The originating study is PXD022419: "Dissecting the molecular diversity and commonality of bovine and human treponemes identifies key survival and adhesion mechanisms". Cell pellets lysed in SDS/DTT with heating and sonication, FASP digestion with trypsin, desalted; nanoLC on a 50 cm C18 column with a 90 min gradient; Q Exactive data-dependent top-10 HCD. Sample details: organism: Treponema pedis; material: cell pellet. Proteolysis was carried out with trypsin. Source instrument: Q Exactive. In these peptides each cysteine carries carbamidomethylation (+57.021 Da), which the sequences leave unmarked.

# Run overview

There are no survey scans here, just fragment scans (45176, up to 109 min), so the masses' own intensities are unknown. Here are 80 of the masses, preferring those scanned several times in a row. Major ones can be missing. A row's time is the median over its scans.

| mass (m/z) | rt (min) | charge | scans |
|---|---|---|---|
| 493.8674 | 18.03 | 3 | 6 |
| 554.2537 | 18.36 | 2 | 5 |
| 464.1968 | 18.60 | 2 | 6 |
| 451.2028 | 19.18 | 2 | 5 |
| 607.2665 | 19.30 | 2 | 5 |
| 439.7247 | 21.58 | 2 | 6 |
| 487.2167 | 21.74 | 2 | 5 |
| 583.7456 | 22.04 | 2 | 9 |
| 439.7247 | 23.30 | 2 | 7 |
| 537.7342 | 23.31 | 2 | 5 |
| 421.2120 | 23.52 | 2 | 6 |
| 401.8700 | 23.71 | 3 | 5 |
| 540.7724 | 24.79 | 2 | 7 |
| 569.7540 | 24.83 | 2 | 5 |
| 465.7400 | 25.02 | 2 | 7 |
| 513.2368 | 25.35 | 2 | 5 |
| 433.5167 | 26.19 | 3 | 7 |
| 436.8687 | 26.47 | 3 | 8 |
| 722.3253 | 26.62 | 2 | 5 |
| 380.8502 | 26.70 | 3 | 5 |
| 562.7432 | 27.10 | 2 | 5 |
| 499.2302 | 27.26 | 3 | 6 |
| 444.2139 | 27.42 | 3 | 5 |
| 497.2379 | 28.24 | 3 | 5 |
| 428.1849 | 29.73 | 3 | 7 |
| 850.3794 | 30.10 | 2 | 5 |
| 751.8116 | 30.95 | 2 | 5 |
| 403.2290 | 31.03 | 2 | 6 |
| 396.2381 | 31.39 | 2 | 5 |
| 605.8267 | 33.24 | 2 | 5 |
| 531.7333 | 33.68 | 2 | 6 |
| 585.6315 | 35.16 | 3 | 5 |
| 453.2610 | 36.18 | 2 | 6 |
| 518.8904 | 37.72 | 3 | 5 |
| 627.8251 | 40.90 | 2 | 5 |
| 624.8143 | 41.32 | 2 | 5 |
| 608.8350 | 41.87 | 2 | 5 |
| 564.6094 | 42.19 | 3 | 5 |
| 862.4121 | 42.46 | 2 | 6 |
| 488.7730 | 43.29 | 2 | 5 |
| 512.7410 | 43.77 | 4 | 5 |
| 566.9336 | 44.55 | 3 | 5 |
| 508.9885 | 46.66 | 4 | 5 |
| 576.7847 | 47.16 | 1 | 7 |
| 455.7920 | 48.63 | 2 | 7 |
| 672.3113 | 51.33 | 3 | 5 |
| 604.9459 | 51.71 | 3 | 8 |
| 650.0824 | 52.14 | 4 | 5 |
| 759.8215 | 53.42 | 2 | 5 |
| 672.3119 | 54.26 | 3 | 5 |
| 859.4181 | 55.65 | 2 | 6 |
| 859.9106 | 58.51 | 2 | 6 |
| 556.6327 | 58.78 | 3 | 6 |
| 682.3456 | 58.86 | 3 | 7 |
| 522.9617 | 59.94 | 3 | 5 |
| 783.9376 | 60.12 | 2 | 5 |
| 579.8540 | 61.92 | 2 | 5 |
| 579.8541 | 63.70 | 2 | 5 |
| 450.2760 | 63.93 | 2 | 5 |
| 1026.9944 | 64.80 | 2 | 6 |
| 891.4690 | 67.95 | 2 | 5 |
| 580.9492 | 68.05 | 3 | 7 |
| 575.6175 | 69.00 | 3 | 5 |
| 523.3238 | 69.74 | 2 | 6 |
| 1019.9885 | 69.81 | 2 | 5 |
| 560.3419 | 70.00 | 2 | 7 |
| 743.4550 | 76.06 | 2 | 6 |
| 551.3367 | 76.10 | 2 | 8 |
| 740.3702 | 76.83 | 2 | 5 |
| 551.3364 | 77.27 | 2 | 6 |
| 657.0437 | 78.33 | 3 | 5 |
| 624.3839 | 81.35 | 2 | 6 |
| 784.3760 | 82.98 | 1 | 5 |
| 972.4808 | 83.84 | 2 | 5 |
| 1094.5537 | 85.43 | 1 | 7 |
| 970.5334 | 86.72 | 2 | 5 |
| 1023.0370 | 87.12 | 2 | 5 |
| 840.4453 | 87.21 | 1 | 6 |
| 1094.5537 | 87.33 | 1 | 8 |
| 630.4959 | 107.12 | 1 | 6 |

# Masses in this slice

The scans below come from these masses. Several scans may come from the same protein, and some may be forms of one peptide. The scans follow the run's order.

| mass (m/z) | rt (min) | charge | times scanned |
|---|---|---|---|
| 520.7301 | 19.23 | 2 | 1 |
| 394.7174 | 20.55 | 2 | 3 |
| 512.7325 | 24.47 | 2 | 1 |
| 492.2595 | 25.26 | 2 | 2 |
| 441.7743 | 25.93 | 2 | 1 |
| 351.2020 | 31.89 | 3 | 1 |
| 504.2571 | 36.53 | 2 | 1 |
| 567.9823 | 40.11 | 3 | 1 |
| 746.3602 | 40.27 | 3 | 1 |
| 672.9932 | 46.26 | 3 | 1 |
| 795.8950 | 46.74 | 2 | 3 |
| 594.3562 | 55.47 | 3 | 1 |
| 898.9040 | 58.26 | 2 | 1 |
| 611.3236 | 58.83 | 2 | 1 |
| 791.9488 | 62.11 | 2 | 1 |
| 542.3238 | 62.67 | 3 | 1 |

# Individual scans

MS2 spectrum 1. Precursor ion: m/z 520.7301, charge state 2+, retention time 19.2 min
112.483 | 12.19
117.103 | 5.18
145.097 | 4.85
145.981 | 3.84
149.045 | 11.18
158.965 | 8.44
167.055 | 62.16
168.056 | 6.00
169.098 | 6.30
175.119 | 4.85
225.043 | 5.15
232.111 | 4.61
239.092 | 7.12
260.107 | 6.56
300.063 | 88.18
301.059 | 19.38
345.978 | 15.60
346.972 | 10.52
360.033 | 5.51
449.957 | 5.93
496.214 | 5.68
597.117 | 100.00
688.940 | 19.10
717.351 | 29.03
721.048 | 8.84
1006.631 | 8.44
Peak identities: 175.119 [y1] | 232.111 [a2] | 260.107 [b2] | 496.214 [y4] | 717.351 [y7-CH4SO]
Top hit: VCADVSM(+15.99)SR
Estimated confidence: high
Source protein: Glutamate mutase (mutL2, S5ZZA6, Treponema pedis)

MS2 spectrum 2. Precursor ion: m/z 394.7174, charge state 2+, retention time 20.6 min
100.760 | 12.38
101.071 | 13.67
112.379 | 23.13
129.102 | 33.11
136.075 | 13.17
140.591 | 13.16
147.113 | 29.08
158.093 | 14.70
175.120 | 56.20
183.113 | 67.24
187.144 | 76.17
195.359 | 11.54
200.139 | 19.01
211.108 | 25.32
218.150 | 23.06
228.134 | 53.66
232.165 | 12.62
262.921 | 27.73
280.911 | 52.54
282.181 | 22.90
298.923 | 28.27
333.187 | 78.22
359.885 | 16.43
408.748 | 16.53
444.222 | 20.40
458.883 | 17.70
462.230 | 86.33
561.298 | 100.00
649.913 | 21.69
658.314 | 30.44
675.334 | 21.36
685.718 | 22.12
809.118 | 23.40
Peak identities: 158.093 [y1-NH3] | 175.120 [y1] | 200.139 [a2] | 211.108 [b2-NH3] | 228.134 [b2] | 333.187 [y3] | 444.222 [y4-H2O] | 462.230 [y4] | 561.298 [y5] | 658.314 [y6-NH3] | 675.334 [y6]
Top hit: LNVESAR
Estimated confidence: high
Source protein: Glutamate mutase (mutL2, S5ZZA6, Treponema pedis)

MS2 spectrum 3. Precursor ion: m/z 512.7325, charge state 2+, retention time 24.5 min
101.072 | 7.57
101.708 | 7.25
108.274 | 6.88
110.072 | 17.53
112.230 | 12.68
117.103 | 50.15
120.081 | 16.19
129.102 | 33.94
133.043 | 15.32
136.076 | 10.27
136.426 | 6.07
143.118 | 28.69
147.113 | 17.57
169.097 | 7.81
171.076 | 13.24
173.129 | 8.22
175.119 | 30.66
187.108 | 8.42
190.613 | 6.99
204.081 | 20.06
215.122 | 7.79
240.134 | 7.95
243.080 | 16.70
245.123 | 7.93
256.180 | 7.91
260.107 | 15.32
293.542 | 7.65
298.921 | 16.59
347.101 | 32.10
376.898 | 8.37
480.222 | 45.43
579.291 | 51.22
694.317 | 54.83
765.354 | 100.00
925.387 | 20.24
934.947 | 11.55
Against scan 1, the neutral mass is about 16.00 Da lighter. The peaks in common include scan 1's b2 and y1. Shifted by that mass: that scan's y4 to 480.222.
Peak identities: 133.043 [immonium C(cam)] | 169.097 [int(VS-H2O)] | 175.119 [y1] | 187.108 [int(VS)] | 245.123 [y2-NH3] | 260.107 [b2] | 347.101 [int(CAD)] | 480.222 [y4] | 579.291 [y5] | 694.317 [y6] | 765.354 [y7] | 925.387 [y8]
Top hit: VCADVSMSR
Estimated confidence: very high
Source protein: Glutamate mutase (mutL2, S5ZZA6, Treponema pedis)

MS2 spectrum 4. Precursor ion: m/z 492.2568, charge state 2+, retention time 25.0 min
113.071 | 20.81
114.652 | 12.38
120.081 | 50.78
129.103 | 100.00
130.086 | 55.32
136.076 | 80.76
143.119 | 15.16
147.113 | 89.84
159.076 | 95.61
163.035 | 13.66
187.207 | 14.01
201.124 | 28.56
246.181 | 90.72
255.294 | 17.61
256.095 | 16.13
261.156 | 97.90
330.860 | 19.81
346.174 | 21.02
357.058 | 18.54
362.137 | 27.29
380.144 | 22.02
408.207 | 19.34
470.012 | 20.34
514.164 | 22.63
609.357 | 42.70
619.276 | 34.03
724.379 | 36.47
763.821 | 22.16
Peak identities: 129.103 [y1-H2O] | 130.086 [y1-NH3] | 136.076 [immonium Y] | 147.113 [y1] | 159.076 [b2] | 201.124 [int(TV)] | 246.181 [y2] | 380.144 [int(TDY)] | 609.357 [y5] | 724.379 [y6]
Top hit: TGTDYTVVK
Estimated confidence: very high
Source protein: Glutamate mutase (mutL2, S5ZZA6, Treponema pedis)

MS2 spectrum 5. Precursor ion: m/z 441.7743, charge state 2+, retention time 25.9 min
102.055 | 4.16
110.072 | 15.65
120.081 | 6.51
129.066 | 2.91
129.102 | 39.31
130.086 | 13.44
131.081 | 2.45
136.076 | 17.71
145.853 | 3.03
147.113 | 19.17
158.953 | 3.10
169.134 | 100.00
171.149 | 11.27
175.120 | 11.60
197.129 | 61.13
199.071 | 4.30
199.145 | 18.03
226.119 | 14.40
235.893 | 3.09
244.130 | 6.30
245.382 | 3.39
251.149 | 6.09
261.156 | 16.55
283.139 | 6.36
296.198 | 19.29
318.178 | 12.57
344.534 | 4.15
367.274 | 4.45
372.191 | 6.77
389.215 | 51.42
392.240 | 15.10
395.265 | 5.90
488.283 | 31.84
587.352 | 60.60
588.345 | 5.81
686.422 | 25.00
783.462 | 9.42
Peak identities: 129.066 [int(AG)] | 129.102 [y1-H2O] | 130.086 [y1-NH3] | 147.113 [y1] | 169.134 [a2] | 171.149 [int(VV-CO)] | 197.129 [b2] | 199.145 [int(VV)] | 244.130 [y2-NH3] | 261.156 [y2] | 296.198 [b3] | 318.178 [y3] | 367.274 [a4] | 372.191 [y4-NH3] | 389.215 [y4] | 392.240 [y8(2+)] | 395.265 [b4] | 488.283 [y5] | 587.352 [y6] | 686.422 [y7]
Top hit: VPVVVAGNK
Estimated confidence: very high
Source protein: Glutamate mutase (mutL2, S5ZZA6, Treponema pedis)

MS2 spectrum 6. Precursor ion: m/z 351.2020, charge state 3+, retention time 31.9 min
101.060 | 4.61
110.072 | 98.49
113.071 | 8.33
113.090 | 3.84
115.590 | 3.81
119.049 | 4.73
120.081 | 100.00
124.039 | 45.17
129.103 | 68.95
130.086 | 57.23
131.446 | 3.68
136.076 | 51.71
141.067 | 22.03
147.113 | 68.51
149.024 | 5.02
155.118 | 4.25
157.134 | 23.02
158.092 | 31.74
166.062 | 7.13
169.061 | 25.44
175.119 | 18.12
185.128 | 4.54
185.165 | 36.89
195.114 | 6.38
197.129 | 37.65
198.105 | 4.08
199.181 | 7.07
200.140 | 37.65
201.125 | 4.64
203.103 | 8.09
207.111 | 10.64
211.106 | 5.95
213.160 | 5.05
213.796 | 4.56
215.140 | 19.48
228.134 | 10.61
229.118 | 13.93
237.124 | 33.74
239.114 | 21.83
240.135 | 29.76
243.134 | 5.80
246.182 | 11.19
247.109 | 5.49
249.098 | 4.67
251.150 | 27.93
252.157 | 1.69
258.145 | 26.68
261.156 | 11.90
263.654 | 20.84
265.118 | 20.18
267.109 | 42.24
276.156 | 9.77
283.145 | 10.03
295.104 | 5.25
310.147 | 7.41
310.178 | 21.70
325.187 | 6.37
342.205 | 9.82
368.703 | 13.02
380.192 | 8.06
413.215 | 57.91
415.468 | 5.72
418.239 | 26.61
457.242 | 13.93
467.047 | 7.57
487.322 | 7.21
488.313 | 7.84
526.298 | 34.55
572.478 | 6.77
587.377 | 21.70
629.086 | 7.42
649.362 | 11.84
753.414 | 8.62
Peak identities: 110.072 [immonium H] | 129.103 [y1-H2O] | 130.086 [y1-NH3] | 147.113 [y1] | 158.092 [a2] | 169.061 [b2-NH3] | 198.105 [y3-H2O(2+)] | 207.111 [y3(2+)] | 258.145 [y2-H2O] | 263.654 [y4(2+)] | 276.156 [y2] | 368.703 [y6-NH3(2+)] | 380.192 [int(LHE)] | 413.215 [b4] | 526.298 [b5]
Top hit: NAINLLHEK
Estimated confidence: very high
Source protein: Glutamate mutase (mutL2, S5ZZA6, Treponema pedis)

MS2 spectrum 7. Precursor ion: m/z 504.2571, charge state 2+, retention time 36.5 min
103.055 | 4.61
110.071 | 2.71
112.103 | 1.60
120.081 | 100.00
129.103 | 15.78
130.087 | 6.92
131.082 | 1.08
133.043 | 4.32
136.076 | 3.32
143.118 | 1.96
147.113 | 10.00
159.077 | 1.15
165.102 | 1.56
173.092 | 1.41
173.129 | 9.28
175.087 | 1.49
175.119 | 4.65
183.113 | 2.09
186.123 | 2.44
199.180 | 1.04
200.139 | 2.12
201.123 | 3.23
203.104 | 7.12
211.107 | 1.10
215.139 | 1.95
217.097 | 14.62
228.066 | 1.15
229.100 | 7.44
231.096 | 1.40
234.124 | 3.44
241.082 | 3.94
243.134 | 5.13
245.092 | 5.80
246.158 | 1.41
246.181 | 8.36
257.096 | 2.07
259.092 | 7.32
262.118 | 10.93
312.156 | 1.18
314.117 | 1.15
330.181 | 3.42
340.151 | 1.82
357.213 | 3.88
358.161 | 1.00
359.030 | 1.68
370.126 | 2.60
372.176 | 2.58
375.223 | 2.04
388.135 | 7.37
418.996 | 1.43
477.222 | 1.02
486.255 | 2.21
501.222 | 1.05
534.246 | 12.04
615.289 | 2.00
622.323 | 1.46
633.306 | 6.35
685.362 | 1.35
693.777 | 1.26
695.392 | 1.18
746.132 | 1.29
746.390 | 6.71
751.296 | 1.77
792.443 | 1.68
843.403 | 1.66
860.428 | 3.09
Peak identities: 120.081 [immonium F] | 129.103 [y1-H2O] | 130.087 [y1-NH3] | 147.113 [y1] | 215.139 [int(IE-CO)] | 231.096 [int(EE-CO)] | 234.124 [a2] | 241.082 [int(EE-H2O)] | 243.134 [int(IE)] | 245.092 [b2-NH3] | 246.181 [y2] | 259.092 [int(EE)] | 262.118 [b2] | 340.151 [int(EEV-H2O)] | 357.213 [y3-H2O] | 358.161 [int(EEV)] | 370.126 [int(EEE-H2O)] | 372.176 [int(IEE)] | 375.223 [y3] | 388.135 [int(EEE)] | 486.255 [y4-H2O] | 633.306 [y5] | 746.390 [y6] | 860.428 [y7]
Top hit: FNIEEEVK
Estimated confidence: very high
Source protein: Glutamate mutase (mutL2, S5ZZA6, Treponema pedis)

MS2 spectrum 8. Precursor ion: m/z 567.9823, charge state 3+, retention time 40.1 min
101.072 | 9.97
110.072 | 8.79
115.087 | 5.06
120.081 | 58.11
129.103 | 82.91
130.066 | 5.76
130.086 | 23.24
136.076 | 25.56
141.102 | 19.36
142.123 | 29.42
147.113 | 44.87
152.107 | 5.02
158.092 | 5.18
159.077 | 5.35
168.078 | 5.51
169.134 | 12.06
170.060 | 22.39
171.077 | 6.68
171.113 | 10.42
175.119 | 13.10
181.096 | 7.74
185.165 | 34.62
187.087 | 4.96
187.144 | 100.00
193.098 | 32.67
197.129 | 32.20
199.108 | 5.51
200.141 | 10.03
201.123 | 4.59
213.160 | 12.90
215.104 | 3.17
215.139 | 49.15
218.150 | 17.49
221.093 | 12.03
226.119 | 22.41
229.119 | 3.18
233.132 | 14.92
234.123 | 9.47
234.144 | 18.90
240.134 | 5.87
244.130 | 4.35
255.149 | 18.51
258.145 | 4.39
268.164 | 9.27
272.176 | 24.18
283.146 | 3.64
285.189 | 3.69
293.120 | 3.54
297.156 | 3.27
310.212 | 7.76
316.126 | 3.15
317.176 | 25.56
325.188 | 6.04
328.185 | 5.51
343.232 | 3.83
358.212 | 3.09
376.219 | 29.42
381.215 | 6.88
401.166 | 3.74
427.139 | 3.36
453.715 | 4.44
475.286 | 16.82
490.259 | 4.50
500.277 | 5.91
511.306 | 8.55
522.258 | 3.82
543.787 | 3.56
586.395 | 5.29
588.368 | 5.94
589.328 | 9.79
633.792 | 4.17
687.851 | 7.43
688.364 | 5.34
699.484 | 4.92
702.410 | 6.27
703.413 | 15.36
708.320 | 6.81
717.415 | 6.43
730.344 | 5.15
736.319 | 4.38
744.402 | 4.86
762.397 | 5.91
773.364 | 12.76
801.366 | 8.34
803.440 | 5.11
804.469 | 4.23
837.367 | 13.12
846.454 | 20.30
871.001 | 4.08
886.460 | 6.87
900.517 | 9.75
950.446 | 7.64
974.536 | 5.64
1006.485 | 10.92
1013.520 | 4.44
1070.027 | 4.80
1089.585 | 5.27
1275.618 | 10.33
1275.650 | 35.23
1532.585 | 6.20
Peak identities: 129.103 [y1-H2O] | 130.086 [y1-NH3] | 147.113 [y1] | 187.144 [a2] | 197.129 [b2-H2O] | 200.141 [y2-H2O] | 201.123 [y2-NH3] | 215.139 [b2] | 218.150 [y2] | 240.134 [int(VGT-H2O)] | 258.145 [int(VGT)] | 310.212 [b3-H2O] | 328.185 [int(LVD)] | 358.212 [y4-H2O] | 376.219 [y4] | 401.166 [int(VDAD)] | 475.286 [y5] | 588.368 [y6] | 687.851 [y13(2+)] | 717.415 [y7] | 744.402 [y14(2+)] | 846.454 [y8] | 1089.585 [y10] | 1275.650 [y12]
Top hit: ITLVDADKEEIVGTAK
Estimated confidence: very high
Source protein: Glutamate mutase (mutL2, S5ZZA6, Treponema pedis)

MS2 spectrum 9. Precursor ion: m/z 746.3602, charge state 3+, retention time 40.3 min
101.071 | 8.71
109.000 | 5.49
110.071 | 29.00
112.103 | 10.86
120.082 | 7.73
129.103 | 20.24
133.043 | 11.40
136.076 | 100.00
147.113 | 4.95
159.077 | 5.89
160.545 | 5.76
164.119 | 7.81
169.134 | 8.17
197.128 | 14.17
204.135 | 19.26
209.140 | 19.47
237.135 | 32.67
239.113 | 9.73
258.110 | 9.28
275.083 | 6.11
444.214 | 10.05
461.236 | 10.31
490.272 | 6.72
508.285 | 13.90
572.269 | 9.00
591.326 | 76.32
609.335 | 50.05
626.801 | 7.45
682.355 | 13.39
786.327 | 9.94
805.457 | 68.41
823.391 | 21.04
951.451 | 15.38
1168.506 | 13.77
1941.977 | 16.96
Peak identities: 101.071 [immonium Q] | 110.071 [immonium H] | 120.082 [immonium F] | 129.103 [y1-H2O] | 133.043 [immonium C(cam)] | 136.076 [immonium Y] | 147.113 [y1] | 159.077 [int(GT)] | 169.134 [int(PV-CO)] | 197.128 [int(PV)] | 204.135 [y2] | 209.140 [a2] | 237.135 [b2] | 258.110 [int(QE)] | 275.083 [int(GCG)] | 444.214 [y4-NH3] | 461.236 [y4] | 490.272 [b5-H2O] | 508.285 [b5] | 572.269 [y5-NH3] | 591.326 [b6-H2O] | 609.335 [b6] | 805.457 [b8] | 823.391 [y7] | 951.451 [y9] | 1168.506 [y11]
Top hit: HVGTLTPVYTGCGASFQQEGK
Estimated confidence: very high
Source protein: Glutamate mutase (mutL2, S5ZZA6, Treponema pedis)

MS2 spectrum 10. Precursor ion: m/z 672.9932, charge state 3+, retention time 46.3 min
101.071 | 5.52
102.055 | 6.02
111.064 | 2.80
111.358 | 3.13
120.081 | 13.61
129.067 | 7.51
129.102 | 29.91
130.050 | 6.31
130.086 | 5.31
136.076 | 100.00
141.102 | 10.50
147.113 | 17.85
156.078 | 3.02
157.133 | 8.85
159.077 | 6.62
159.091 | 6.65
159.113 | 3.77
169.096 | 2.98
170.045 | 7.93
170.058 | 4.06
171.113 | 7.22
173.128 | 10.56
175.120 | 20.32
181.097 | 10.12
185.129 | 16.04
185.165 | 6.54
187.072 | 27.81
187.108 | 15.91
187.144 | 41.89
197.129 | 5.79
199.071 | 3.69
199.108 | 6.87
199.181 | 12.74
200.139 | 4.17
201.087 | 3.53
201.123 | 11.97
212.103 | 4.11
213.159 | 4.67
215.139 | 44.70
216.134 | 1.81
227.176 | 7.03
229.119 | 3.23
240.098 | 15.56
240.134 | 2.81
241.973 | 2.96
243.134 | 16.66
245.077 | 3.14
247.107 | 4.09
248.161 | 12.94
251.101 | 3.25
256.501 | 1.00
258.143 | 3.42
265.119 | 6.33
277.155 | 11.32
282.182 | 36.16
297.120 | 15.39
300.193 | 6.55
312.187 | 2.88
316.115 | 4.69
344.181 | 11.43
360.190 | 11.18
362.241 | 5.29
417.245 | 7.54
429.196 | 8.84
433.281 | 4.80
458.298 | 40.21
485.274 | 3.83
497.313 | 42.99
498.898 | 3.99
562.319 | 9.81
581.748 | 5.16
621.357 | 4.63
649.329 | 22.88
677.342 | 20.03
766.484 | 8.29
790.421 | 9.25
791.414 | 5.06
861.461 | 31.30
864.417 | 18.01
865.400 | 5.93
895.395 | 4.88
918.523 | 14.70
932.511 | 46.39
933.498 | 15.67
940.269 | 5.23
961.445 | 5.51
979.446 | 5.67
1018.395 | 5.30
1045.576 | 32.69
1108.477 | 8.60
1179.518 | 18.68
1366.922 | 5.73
Peak identities: nothing assigned
Top hit: no reliable match
Part of the spectrum fits: VSILAAIDEASKK (2+, m/z 672.89): 147.113 [y1] | 187.108 [b2] | 300.193 [b3] | 362.241 [y3] | 562.319 [y5] | 677.342 [y6] | 932.511 [y9]

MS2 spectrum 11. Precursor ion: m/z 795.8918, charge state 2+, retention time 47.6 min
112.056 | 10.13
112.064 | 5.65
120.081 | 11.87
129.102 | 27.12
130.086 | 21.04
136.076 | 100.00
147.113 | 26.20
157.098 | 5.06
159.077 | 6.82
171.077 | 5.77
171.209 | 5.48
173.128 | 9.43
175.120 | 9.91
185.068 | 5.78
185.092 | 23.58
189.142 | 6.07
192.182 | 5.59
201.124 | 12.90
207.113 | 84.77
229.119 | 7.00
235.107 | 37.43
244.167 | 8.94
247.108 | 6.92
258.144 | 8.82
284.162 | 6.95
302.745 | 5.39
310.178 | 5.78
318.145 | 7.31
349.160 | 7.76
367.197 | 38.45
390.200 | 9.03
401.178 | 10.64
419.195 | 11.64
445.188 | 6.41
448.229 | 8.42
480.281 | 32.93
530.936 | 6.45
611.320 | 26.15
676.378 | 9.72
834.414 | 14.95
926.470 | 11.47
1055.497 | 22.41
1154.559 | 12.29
Peak identities: 129.102 [y1-H2O] | 130.086 [y1-NH3] | 136.076 [immonium Y] | 147.113 [y1] | 173.128 [int(TV-CO)] | 201.124 [int(TV)] | 207.113 [a2] | 229.119 [int(VE)] | 235.107 [b2] | 310.178 [y2] | 318.145 [b3-H2O] | 367.197 [y3] | 419.195 [b4-H2O] | 480.281 [y4] | 611.320 [y5] | 926.470 [y8] | 1055.497 [y9] | 1154.559 [y10]
Top hit: AYTTVETDVMIGYK
Estimated confidence: very high
Source protein: Glutamate mutase (mutL2, S5ZZA6, Treponema pedis)

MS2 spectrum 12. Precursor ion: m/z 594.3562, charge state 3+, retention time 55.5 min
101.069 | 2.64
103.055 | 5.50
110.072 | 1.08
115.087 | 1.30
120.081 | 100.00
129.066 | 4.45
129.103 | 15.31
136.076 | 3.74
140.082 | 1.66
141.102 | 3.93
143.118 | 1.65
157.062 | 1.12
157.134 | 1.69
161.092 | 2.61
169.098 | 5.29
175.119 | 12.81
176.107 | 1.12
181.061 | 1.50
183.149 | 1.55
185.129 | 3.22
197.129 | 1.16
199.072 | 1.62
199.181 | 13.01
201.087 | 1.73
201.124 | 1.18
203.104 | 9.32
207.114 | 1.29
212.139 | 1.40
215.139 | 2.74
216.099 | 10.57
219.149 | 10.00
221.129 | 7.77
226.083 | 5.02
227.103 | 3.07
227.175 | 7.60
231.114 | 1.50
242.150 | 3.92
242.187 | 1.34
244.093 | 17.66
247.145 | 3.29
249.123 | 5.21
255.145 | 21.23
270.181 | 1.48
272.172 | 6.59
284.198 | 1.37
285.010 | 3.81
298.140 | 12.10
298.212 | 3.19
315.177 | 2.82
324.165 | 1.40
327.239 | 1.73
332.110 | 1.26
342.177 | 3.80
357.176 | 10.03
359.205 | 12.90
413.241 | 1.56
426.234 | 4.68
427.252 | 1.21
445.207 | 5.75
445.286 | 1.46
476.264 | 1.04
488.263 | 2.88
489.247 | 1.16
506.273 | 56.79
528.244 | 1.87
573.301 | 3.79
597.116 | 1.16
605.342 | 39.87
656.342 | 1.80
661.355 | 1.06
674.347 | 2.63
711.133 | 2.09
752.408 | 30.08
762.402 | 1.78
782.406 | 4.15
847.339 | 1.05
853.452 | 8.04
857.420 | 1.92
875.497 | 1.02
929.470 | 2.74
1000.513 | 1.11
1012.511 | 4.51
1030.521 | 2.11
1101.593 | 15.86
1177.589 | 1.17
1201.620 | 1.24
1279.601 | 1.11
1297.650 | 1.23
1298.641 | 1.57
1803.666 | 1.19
Peak identities: 175.119 [y1] | 199.181 [a2] | 227.175 [b2] | 298.212 [b3] | 445.286 [y4] | 661.355 [y6] | 762.402 [y7] | 875.497 [y8] | 1101.593 [y10]
Top hit: IIAIGLVPELTSEAAKR
Estimated confidence: high
Source protein: Glutamate mutase (mutL2, S5ZZA6, Treponema pedis)
Probable co-eluting peptide: NEIKPAEFTFVFSPR (3+, m/z 594.65): 244.093 [b2] | 272.172 [y2] | 357.176 [b3] | 359.205 [y3] | 506.273 [y4] | 605.342 [y5] | 752.408 [y6] | 782.406 [b7] | 853.452 [y7] | 929.470 [b8] | 1030.521 [b9] | 1177.589 [b10] | 1297.650 [y11]

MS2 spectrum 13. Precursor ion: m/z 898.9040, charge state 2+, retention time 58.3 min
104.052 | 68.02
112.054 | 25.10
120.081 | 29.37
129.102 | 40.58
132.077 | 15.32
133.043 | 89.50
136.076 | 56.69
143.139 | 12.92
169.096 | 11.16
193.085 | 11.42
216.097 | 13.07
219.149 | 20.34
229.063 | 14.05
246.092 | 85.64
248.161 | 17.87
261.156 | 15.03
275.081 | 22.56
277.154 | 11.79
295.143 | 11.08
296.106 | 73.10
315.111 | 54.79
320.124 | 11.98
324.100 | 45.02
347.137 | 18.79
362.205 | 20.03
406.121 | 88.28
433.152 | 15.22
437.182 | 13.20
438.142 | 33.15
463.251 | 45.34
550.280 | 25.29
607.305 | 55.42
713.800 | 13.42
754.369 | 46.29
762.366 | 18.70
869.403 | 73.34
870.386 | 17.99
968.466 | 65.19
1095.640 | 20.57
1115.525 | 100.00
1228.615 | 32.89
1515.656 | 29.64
Peak identities: 104.052 [immonium M] | 120.081 [immonium F] | 129.102 [y1-H2O] | 133.043 [immonium C(cam)] | 136.076 [immonium Y] | 216.097 [int(TN)] | 229.063 [b2-NH3] | 246.092 [b2] | 248.161 [y2] | 275.081 [int(NC)] | 277.154 [int(YL)] | 296.106 [int(CY-CO)] | 320.124 [int(DFG)] | 324.100 [int(CY)] | 362.205 [y3] | 406.121 [b3] | 437.182 [int(CYL)] | 438.142 [int(NCY)] | 463.251 [y4] | 550.280 [y5] | 607.305 [y6] | 754.369 [y7] | 869.403 [y8] | 968.466 [y9] | 1115.525 [y10] | 1228.615 [y11]
Top hit: MNCYLFVDFGSTNTK
Estimated confidence: very high
Source protein: Glutamate mutase (mutL2, S5ZZA6, Treponema pedis)

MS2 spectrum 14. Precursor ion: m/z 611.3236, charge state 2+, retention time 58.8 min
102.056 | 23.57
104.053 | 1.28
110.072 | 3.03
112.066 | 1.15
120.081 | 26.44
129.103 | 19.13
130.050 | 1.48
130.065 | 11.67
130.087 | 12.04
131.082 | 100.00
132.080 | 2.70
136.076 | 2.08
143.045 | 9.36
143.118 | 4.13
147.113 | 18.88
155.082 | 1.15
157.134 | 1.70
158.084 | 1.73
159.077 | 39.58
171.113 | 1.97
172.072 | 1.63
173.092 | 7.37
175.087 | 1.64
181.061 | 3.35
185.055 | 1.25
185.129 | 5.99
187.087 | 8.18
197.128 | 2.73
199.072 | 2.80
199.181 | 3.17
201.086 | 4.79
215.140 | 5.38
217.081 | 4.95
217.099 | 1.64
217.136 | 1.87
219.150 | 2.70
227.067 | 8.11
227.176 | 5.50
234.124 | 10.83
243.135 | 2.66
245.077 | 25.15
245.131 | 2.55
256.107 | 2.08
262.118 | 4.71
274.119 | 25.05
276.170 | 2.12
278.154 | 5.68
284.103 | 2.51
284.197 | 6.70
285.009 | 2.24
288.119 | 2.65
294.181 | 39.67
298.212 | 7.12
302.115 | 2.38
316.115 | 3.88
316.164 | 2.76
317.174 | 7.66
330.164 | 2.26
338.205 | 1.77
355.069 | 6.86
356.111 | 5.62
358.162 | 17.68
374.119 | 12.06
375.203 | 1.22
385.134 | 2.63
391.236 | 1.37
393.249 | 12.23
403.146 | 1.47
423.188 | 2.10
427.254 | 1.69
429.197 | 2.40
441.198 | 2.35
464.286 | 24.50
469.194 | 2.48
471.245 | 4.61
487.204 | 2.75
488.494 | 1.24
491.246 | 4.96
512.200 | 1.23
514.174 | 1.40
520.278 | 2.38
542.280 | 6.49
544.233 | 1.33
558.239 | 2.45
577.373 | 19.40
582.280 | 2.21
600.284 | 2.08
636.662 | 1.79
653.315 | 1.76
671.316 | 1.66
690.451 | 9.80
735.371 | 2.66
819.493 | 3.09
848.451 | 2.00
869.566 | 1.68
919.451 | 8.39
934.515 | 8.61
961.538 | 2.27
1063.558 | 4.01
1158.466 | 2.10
Peak identities: 102.056 [immonium E] | 120.081 [immonium F] | 129.103 [y1-H2O] | 130.087 [y1-NH3] | 131.082 [a2] | 143.118 [int(AV-CO)] | 147.113 [y1] | 157.134 [int(IA-CO)] | 159.077 [b2] | 171.113 [int(AV)] | 173.092 [int(AE-CO)] | 185.129 [int(IA)] | 199.181 [int(II-CO)] | 201.086 [int(AE)] | 215.140 [int(EI-CO)] | 217.081 [int(ED-CO)] | 227.067 [int(ED-H2O)] | 227.176 [int(II)] | 243.135 [int(EI)] | 245.077 [int(ED)] | 276.170 [y2-H2O] | 284.197 [int(IAV)] | 288.119 [b3] | 294.181 [y2] | 298.212 [int(IIA)] | 316.115 [int(AED)] | 356.111 [int(EDE-H2O)] | 358.162 [int(DEI)] | 374.119 [int(EDE)] | 385.134 [b4-H2O] | 393.249 [y3] | 403.146 [b4] | 427.254 [int(EIIA)] | 464.286 [y4] | 471.245 [int(DEII)] | 487.204 [int(EDEI)] | 514.174 [b5-H2O] | 577.373 [y5] | 690.451 [y6] | 819.493 [y7] | 934.515 [y8] | 1063.558 [y9]
Top hit: SAEDEIIAVFK
Estimated confidence: very high
Source protein: Glutamate mutase (mutL2, S5ZZA6, Treponema pedis)
Probable co-eluting peptide: NFLLMLTNEK (2+, m/z 611.83): 262.118 [b2] | 375.203 [b3] | 491.246 [y4] | 735.371 [y6] | 848.451 [y7] | 961.538 [y8]

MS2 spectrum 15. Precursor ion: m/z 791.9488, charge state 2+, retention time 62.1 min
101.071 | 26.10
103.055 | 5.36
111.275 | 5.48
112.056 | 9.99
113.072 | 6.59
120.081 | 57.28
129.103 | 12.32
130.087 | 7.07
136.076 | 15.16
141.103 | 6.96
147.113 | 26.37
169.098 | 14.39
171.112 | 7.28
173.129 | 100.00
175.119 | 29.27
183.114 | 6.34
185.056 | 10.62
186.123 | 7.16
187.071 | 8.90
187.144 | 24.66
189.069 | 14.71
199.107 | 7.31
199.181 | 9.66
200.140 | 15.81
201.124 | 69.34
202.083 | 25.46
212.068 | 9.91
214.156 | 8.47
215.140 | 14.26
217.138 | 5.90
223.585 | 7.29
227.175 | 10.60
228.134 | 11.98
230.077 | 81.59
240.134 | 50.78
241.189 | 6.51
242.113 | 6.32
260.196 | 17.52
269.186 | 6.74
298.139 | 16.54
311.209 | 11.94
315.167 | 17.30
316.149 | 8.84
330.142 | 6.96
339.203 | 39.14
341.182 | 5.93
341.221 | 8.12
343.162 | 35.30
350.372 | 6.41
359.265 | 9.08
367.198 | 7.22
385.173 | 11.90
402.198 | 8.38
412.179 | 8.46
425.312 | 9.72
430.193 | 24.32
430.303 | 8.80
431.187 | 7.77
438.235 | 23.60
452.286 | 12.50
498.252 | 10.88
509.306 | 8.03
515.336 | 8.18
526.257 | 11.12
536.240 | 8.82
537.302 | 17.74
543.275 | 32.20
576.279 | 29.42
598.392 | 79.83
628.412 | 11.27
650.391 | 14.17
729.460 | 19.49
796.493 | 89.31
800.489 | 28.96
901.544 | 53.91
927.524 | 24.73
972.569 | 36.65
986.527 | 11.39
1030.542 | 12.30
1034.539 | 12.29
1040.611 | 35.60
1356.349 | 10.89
Peak identities: 129.103 [y1-H2O] | 130.087 [y1-NH3] | 147.113 [y1] | 173.129 [a2] | 183.114 [b2-H2O] | 201.124 [b2] | 240.134 [int(PAA)] | 260.196 [y2] | 298.139 [b3-H2O] | 316.149 [b3] | 339.203 [int(PAAV)] | 341.182 [int(TPAA)] | 341.221 [y7-H2O(2+)] | 343.162 [int(IDN)] | 359.265 [y3] | 367.198 [int(PTPA)] | 402.198 [a4] | 412.179 [b4-H2O] | 430.193 [b4] | 430.303 [y4] | 438.235 [int(PTPAA)] | 452.286 [int(PAAVL)] | 537.302 [int(PTPAAV)] | 543.275 [b5] | 598.392 [y6] | 796.493 [y8] | 1040.611 [y10]
Top hit: SIDNILMPTPAAVLK
Estimated confidence: very high
Source protein: Glutamate mutase (mutL2, S5ZZA6, Treponema pedis)

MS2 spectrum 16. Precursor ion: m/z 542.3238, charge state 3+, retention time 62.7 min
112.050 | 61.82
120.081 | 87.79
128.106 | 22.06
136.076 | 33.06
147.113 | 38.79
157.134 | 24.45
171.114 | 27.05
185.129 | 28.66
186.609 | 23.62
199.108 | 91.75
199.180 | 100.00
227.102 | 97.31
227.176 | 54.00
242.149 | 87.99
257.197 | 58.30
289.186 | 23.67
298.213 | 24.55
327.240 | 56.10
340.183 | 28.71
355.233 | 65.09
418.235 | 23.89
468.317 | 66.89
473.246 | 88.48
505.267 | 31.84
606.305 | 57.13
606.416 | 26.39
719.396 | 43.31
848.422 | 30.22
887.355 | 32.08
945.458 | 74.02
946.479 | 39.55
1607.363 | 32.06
Compared with scan 12, the neutral mass is about 156.10 Da lighter. The peaks in common include that scan's b2 and b3. Shifted by that mass: scan 12's y4 to 289.186 (y3 here), y6 to 505.267 (y5 here), y7 to 606.305 (y6 here), y8 to 719.396 (y7 here).
Peak identities: 147.113 [y1] | 199.180 [a2] | 227.176 [b2] | 242.149 [int(AIG)] | 289.186 [y3] | 298.213 [b3] | 355.233 [int(IAIG)] | 418.235 [y4] | 468.317 [b5] | 473.246 [y9(2+)] | 505.267 [y5] | 606.305 [y6] | 719.396 [y7] | 848.422 [y8]
Top hit: IIAIGLVPELTSEAAK
Estimated confidence: very high
Source protein: Glutamate mutase (mutL2, S5ZZA6, Treponema pedis)

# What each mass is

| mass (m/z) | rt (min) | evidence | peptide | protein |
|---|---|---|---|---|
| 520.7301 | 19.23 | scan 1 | VCADVSM(+15.99)SR | mutL2 |
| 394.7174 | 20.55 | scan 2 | LNVESAR | mutL2 |
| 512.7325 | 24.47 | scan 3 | VCADVSMSR | mutL2 |
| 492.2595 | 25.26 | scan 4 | TGTDYTVVK | mutL2 |
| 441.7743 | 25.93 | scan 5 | VPVVVAGNK | mutL2 |
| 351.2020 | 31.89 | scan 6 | NAINLLHEK | mutL2 |
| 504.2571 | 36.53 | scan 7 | FNIEEEVK | mutL2 |
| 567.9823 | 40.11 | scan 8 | ITLVDADKEEIVGTAK | mutL2 |
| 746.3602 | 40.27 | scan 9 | HVGTLTPVYTGCGASFQQEGK | mutL2 |
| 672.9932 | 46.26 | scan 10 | no label | - |
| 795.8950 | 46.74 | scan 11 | AYTTVETDVMIGYK | mutL2 |
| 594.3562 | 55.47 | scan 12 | IIAIGLVPELTSEAAKR | mutL2 |
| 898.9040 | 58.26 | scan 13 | MNCYLFVDFGSTNTK | mutL2 |
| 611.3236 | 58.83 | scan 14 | SAEDEIIAVFK | mutL2 |
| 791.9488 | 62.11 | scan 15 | SIDNILMPTPAAVLK | mutL2 |
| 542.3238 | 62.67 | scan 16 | IIAIGLVPELTSEAAK | mutL2 |

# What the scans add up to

- Scans 1, 2, 3, 4, 5, 6, 7, 8, 9, 11, 12, 13, 14, 15 and 16: 14 peptides of Glutamate mutase (mutL2, S5ZZA6, Treponema pedis). These scans cover residues 1-63, 76-92, 153-172, 190-196, 219-233, 322-329 and 354-383 of its 459 residues.